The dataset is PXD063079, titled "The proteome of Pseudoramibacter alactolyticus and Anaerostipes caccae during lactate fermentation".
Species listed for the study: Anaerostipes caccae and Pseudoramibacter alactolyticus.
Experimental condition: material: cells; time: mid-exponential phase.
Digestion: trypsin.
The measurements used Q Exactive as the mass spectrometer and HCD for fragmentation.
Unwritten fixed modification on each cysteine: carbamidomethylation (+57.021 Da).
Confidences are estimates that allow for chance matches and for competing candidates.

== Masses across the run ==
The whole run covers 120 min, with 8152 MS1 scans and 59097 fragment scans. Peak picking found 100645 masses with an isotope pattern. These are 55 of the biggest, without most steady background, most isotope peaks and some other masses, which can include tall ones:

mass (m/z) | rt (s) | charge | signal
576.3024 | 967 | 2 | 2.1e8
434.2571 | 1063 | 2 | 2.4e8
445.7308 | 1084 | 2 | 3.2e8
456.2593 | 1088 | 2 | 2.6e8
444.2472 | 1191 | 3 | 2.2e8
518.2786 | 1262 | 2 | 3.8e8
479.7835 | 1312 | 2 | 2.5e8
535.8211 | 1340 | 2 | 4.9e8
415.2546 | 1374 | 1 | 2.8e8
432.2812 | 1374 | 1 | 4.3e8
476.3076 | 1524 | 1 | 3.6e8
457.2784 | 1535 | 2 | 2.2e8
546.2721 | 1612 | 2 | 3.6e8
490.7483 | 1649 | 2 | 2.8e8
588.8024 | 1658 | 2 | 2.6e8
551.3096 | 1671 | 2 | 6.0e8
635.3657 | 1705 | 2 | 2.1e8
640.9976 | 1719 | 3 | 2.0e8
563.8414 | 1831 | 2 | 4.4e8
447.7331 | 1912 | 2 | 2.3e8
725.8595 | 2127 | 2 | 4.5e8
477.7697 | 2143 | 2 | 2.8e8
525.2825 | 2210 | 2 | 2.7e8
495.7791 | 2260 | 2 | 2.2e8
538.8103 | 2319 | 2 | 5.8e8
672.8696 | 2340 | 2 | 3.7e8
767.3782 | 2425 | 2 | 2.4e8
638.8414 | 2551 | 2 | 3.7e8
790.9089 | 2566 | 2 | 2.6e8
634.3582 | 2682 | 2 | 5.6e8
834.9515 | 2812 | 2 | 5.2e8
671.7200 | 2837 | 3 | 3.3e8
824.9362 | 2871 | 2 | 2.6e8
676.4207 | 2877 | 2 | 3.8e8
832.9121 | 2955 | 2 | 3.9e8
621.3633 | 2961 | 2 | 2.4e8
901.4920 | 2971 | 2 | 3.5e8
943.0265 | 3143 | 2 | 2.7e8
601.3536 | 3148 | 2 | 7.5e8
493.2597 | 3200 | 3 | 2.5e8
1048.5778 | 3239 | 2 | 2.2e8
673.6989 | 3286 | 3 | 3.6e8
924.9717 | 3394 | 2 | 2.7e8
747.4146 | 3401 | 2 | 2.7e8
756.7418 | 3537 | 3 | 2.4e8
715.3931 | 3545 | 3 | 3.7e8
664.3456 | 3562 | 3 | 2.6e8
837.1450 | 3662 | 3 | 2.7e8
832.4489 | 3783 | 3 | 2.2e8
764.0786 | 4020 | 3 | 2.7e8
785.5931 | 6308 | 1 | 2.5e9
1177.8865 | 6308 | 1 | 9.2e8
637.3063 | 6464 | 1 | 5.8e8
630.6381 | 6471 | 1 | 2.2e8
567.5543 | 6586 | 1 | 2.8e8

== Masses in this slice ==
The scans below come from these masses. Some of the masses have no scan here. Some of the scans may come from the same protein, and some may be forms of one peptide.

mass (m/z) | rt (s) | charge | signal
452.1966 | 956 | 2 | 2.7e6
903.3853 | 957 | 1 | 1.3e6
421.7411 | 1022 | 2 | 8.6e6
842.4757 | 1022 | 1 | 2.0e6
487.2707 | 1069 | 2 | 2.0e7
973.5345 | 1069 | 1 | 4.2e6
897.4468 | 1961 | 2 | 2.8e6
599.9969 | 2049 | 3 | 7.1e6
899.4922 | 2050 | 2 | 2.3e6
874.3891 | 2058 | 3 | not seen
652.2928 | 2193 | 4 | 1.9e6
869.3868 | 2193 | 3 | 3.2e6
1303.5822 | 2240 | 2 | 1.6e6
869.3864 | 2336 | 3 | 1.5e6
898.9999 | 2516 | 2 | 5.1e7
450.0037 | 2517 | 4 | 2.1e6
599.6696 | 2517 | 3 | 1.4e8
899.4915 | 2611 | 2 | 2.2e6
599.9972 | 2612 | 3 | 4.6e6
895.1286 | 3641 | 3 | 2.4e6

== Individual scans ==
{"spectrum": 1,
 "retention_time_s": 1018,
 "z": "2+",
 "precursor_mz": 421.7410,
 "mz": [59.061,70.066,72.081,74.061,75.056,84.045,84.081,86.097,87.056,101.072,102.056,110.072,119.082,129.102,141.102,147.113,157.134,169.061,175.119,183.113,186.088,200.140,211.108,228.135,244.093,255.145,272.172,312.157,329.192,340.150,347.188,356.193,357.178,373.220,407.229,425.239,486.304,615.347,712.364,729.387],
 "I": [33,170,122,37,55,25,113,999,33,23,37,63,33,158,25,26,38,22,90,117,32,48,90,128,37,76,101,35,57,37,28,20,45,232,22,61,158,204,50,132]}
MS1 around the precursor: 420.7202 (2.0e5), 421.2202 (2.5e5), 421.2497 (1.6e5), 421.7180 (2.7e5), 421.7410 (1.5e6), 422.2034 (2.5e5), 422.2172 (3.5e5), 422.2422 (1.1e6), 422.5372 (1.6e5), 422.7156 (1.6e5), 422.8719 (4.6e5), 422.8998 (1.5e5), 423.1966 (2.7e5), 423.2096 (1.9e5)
Leading candidate: LNEITPR
Probability: 99%
Peaks accounted for: Imm-P (70.066), Imm-T (74.061), Imm-E-18 (84.045), Imm-L/I (86.097), Imm-N (87.056), Imm-E (102.056), y1 (175.119), a2 (200.140), b2-17 (211.108), b2 (228.135), internal NE (244.093), y2-17 (255.145), y2 (272.172), b3-17 (340.150), y3-17 (356.193), b3 (357.178), y3 (373.220), y4 (486.304), y5 (615.347), y6-17 (712.364), y6 (729.387)

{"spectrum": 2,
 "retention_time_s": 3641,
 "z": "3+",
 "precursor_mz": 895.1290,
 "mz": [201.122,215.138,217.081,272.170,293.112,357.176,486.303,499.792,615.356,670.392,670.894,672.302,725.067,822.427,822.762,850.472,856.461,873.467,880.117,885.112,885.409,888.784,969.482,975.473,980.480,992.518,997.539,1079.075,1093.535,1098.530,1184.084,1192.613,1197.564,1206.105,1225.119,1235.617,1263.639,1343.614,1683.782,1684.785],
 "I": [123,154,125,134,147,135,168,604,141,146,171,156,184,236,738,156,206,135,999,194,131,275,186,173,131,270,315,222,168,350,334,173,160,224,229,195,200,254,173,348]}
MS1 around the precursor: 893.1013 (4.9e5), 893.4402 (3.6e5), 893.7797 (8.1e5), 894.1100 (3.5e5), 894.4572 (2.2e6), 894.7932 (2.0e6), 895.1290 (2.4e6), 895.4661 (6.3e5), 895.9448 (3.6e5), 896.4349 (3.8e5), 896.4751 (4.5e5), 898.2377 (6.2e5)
Leading candidate: SEYEYGRVTQEIIDRLNEITPR selected as M+2
Probability: 90%
Peaks accounted for: b2 (217.081), y2 (272.170), internal LNE (357.176), y4 (486.303), y8(2+) (499.792), y5 (615.356), y11(2+) (670.392), y11(2+) isotope (670.894), y20(3+) (822.427), y20(3+) isotope (822.762), p-17(3+) (888.784), b18(2+) (1098.530), b14 (1683.782), b14 isotope (1684.785)

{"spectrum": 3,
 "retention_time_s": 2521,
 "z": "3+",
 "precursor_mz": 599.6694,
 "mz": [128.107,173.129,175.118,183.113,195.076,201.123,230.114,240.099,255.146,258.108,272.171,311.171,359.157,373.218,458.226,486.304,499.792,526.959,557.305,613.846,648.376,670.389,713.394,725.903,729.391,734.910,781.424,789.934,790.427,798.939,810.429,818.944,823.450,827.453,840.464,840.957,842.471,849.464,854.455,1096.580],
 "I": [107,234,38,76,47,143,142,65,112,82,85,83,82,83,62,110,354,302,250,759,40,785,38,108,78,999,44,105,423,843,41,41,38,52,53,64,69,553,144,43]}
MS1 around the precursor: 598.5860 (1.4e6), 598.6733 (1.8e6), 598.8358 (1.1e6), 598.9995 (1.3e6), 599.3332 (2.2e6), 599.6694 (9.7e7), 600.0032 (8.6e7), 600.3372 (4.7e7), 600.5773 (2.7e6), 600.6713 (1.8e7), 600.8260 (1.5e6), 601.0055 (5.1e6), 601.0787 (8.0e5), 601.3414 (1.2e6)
Against scan 1, this peptide measures about 954.52 Da heavier. Shared peaks include that scan's y1, y2, y3, y4 and y6.
Leading candidate: VTQEIIDRLNEITPR
Probability: 99%
Peaks accounted for: a2 (173.129), y1 (175.118), b2-18 (183.113), b2 (201.123), internal TQ (230.114), internal QE-18 (240.099), y2-17 (255.146), internal QE (258.108), y2 (272.171), b3-18 (311.171), internal TQE (359.157), y3 (373.218), b4 (458.226), y4 (486.304), y8(2+) (499.792), y9(2+) (557.305), y10(2+) (613.846), y11(2+) (670.389), y12-18(2+) (725.903), y6 (729.391), y12(2+) (734.910), y13-18(2+) (789.934), y13-17(2+) (790.427), y13(2+) (798.939), y14-18(2+) (840.464), y14-17(2+) (840.957), y7 (842.471), y14(2+) (849.464), y9-17 (1096.580)

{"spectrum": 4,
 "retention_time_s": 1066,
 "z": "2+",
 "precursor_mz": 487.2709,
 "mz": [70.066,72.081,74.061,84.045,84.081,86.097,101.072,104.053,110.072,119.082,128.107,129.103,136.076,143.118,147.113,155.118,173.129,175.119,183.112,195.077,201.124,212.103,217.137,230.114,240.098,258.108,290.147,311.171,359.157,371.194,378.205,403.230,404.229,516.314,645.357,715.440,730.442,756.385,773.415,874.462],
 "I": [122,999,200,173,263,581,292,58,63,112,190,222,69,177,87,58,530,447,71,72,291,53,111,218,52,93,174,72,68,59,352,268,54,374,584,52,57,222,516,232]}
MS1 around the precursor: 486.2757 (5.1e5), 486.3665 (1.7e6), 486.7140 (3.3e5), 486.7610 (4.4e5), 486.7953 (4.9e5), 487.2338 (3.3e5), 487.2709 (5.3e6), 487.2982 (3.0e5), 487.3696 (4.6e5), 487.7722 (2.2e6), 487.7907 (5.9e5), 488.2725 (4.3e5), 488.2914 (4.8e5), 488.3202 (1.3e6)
Leading candidate: VTQEIIDR
Probability: 99%
Peaks accounted for: Imm-V (72.081), Imm-T (74.061), Imm-E-18 (84.045), Imm-L/I (86.097), Imm-Q (101.072), a2 (173.129), y1 (175.119), b2-18 (183.112), b2 (201.124), internal TQ-18 (212.103), internal TQ (230.114), internal QE-18 (240.098), internal QE (258.108), y2 (290.147), b3-18 (311.171), internal TQE (359.157), internal QEI (371.194), y6-18(2+) (378.205), y3 (403.230), y4 (516.314), y5 (645.357), y6-17 (756.385), y6 (773.415), y7 (874.462)

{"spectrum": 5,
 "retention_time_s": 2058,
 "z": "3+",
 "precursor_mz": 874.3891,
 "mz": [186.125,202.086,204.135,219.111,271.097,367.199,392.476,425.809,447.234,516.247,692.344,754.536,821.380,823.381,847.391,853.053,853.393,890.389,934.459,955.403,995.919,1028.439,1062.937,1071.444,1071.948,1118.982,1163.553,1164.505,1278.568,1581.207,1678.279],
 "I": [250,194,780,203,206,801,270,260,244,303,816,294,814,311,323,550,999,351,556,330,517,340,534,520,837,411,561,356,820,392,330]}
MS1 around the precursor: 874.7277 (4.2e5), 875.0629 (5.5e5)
Leading candidate: RVYTGDEINDDFTHDEM[+15.9949]SIYGK
Probability: 90%
Peaks accounted for: y2-18 (186.125), y2 (204.135), y3 (367.199), b9-17(2+) (516.247), b6 (692.344), b7 (821.380), b14-18(2+) (823.381), p-64(3+) (853.053), p-64(3+) isotope (853.393), b8 (934.459), b18-17(2+) (1062.937), b18(2+) (1071.444), b18(2+) isotope (1071.948), b19-18(2+) (1118.982), b10 (1163.553), b11 (1278.568)

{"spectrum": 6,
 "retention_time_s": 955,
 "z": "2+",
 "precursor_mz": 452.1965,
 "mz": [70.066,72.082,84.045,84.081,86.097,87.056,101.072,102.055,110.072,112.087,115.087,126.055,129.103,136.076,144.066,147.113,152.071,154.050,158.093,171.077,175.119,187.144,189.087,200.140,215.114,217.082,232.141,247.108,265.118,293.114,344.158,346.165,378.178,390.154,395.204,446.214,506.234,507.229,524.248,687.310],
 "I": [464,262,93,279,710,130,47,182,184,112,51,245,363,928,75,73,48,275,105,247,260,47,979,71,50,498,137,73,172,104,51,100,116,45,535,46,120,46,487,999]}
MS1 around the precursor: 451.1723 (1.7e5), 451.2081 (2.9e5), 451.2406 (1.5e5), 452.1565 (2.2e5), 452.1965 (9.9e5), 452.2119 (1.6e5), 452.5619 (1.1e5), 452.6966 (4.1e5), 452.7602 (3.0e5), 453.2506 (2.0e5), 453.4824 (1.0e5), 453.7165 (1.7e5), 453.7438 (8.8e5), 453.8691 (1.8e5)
Leading candidate: SEYEYGR
Probability: 99%
Peaks accounted for: Imm-E-18 (84.045), Imm-E (102.055), Imm-R-17 (112.087), Imm-Y (136.076), y1-17 (158.093), y1 (175.119), a2 (189.087), y2-17 (215.114), b2 (217.082), y2 (232.141), internal EY-28 (265.118), internal EY (293.114), y5(2+) (344.158), y3-17 (378.178), y3 (395.204), y4-18 (506.234), y4 (524.248), y5 (687.310)

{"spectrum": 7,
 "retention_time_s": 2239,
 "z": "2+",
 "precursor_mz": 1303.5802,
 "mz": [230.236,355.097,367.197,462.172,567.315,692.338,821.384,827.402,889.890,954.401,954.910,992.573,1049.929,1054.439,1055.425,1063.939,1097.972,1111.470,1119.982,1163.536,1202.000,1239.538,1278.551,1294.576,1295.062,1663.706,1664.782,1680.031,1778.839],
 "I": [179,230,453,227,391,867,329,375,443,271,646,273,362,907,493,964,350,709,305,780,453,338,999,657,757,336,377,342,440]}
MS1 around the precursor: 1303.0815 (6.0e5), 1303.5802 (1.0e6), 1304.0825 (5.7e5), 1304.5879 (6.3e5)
Leading candidate: RVYTGDEINDDFTHDEMSIYGK selected as M+1
Probability: 90%
Peaks accounted for: y3 (367.197), y5 (567.315), b6 (692.338), b7 (821.384), y7 (827.402), b15(2+) (889.890), b16(2+) (954.401), b16(2+) isotope (954.910), b18-18(2+) (1054.439), b19-17(2+) (1111.470), b19(2+) (1119.982), b10 (1163.536), b11 (1278.551), p-17(2+) (1294.576), b14 (1663.706)

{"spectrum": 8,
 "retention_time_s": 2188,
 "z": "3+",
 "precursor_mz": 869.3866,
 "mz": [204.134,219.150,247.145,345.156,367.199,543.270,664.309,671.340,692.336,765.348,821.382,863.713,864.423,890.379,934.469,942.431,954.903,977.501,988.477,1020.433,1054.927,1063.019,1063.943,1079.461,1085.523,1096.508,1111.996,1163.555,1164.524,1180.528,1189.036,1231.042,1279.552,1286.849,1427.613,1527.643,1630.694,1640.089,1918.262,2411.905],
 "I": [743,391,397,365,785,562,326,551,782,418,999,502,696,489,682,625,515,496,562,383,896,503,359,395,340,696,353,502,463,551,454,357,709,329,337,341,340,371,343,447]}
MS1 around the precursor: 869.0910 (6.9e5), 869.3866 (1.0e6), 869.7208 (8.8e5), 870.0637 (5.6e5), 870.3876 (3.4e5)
Against scan 5, this peptide measures about 15.01 Da lighter. Shared peaks include scan 5's b6, b7, b8, y2 and y3. Shifted by that mass, divided by the ion's charge: that scan's b18(2+) to 1063.943.
Leading candidate: RVYTGDEIN[+0.9840]DDFTHDEMSIYGK
Probability: 95%
Peaks accounted for: y2 (204.134), y3 (367.199), y11(2+) (664.309), b6 (692.336), b7 (821.382), p-17(3+) (863.713), b15(2+) (890.379), b8 (934.469), y8 (942.431), b16(2+) (954.903), b17(2+) (1020.433), b18-18(2+) (1054.927), b18(2+) (1063.943), b10 (1164.524), y10 (1180.528), b11 (1279.552), b13 (1527.643)

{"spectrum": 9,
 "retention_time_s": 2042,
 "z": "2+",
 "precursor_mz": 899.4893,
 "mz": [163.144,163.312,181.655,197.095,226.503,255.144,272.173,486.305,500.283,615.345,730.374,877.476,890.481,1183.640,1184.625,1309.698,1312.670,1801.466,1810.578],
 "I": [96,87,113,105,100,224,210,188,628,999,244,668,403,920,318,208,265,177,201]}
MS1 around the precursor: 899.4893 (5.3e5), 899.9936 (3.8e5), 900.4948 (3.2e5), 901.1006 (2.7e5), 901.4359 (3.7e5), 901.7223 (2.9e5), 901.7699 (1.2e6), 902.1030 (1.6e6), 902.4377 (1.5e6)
Compared with scan 3, this peptide measures about 0.98 Da heavier. Shared peaks include scan 3's y2 and y4. Moved by the same mass, divided by the ion's charge: scan 3's y6 to 730.374, y8(2+) to 500.283.
Leading candidate: VTQEIIDRLN[+0.9840]EITPR
Probability: 90%
Peaks accounted for: y2-17 (255.144), y2 (272.173), y4 (486.305), y8(2+) (500.283), y5 (615.345), y6 (730.374), p-18(2+) (890.481), b10 (1183.640), b11 (1312.670)

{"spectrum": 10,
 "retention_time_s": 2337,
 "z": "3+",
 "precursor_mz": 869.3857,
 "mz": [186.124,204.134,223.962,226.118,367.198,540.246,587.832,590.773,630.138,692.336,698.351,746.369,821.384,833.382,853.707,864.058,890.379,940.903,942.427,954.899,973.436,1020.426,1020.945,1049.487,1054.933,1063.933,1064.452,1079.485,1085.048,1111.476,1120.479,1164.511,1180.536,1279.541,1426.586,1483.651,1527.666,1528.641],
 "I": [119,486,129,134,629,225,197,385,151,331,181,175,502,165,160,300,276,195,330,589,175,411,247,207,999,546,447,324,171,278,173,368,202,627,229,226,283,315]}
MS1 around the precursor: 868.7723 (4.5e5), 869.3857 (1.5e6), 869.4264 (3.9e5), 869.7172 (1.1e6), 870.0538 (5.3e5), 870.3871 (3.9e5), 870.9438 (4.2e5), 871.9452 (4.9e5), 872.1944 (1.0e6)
The same precursor as scan 8, but 2 min later. Shared peaks include that scan's b15(2+), b16(2+), b17(2+), b18(2+), y2, y3, y8 and y10.
Leading candidate: RVYTGDEIN[+0.9840]DDFTHDEMSIYGK
Probability: 98%
Peaks accounted for: y2-18 (186.124), y2 (204.134), y3 (367.198), y9(2+) (540.246), y10(2+) (590.773), b6 (692.336), y6 (698.351), b7 (821.384), b15(2+) (890.379), y8 (942.427), b16(2+) (954.899), b17(2+) (1020.426), b9 (1049.487), b18-18(2+) (1054.933), b18(2+) (1063.933), y9 (1079.485), b19-18(2+) (1111.476), b19(2+) (1120.479), b10 (1164.511), y10 (1180.536), b11 (1279.541), b13 (1527.666)

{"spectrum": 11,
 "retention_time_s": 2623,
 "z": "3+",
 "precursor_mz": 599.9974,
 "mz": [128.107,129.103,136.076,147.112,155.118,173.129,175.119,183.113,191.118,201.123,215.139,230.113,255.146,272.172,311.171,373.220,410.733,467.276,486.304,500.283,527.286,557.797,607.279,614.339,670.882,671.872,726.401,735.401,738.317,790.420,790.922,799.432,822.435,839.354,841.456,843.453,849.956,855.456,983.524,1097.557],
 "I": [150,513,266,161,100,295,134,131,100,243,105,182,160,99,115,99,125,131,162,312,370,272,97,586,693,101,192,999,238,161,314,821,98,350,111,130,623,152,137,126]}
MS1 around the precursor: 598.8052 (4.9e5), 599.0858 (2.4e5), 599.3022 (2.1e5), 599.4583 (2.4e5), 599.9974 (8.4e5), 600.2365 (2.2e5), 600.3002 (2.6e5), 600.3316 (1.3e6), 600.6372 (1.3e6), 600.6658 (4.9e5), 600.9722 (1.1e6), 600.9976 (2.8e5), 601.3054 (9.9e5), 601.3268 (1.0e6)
Same neutral mass as scan 9, in a different charge state, but 10 min later. The peaks in common include scan 9's y2, y4 and y8(2+).
Leading candidate: VTQEIIDRLN[+0.9840]EITPR
Probability: 90%
Peaks accounted for: a2 (173.129), y1 (175.119), b2-18 (183.113), b2 (201.123), internal IT (215.139), internal TQ (230.113), y2-17 (255.146), y2 (272.172), b3-18 (311.171), y3 (373.220), y4 (486.304), y8(2+) (500.283), y9(2+) (557.797), y10(2+) (614.339), y11(2+) (670.882), y12-18(2+) (726.401), y12(2+) (735.401), y13-18(2+) (790.420), y13-17(2+) (790.922), y7 (843.453), y14(2+) (849.956), y9-17 (1097.557)

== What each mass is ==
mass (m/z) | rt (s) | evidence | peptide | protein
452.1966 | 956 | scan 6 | SEYEYGR | Glycolate oxidase, subunit GlcD (B0MCQ3)
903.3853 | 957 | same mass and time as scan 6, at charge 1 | SEYEYGR | Glycolate oxidase, subunit GlcD (B0MCQ3)
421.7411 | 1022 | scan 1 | LNEITPR | Glycolate oxidase, subunit GlcD (B0MCQ3)
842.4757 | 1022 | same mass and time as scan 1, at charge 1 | LNEITPR | Glycolate oxidase, subunit GlcD (B0MCQ3)
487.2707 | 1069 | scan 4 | VTQEIIDR | Glycolate oxidase, subunit GlcD (B0MCQ3)
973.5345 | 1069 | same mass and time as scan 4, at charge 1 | VTQEIIDR | Glycolate oxidase, subunit GlcD (B0MCQ3)
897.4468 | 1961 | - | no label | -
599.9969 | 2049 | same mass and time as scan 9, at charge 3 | VTQEIIDRLN[+0.9840]EITPR | Glycolate oxidase, subunit GlcD (B0MCQ3)
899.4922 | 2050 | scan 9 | VTQEIIDRLN[+0.9840]EITPR | Glycolate oxidase, subunit GlcD (B0MCQ3)
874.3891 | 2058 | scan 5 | RVYTGDEINDDFTHDEM[+15.9949]SIYGK | Glycolate oxidase, subunit GlcD (B0MCQ3)
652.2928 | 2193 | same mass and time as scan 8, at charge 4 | RVYTGDEIN[+0.9840]DDFTHDEMSIYGK | Glycolate oxidase, subunit GlcD (B0MCQ3)
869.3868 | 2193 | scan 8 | RVYTGDEIN[+0.9840]DDFTHDEMSIYGK | Glycolate oxidase, subunit GlcD (B0MCQ3)
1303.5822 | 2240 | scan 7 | RVYTGDEINDDFTHDEMSIYGK selected as M+1 | Glycolate oxidase, subunit GlcD (B0MCQ3)
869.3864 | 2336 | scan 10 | RVYTGDEIN[+0.9840]DDFTHDEMSIYGK | Glycolate oxidase, subunit GlcD (B0MCQ3)
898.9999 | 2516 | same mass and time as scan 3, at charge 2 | VTQEIIDRLNEITPR | Glycolate oxidase, subunit GlcD (B0MCQ3)
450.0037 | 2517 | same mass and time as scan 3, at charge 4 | VTQEIIDRLNEITPR | Glycolate oxidase, subunit GlcD (B0MCQ3)
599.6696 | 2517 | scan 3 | VTQEIIDRLNEITPR | Glycolate oxidase, subunit GlcD (B0MCQ3)
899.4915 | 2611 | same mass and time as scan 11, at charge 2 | VTQEIIDRLN[+0.9840]EITPR | Glycolate oxidase, subunit GlcD (B0MCQ3)
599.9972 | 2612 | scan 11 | VTQEIIDRLN[+0.9840]EITPR | Glycolate oxidase, subunit GlcD (B0MCQ3)
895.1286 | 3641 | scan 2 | SEYEYGRVTQEIIDRLNEITPR selected as M+2 | Glycolate oxidase, subunit GlcD (B0MCQ3)

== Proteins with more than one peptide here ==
- Scans 1, 2, 3, 4, 5, 6, 7, 8, 9, 10 and 11: 6 peptides of Glycolate oxidase, subunit GlcD (ANACAC_01345, B0MCQ3, Anaerostipes caccae). These scans cover residues 2-45 of its 475 residues.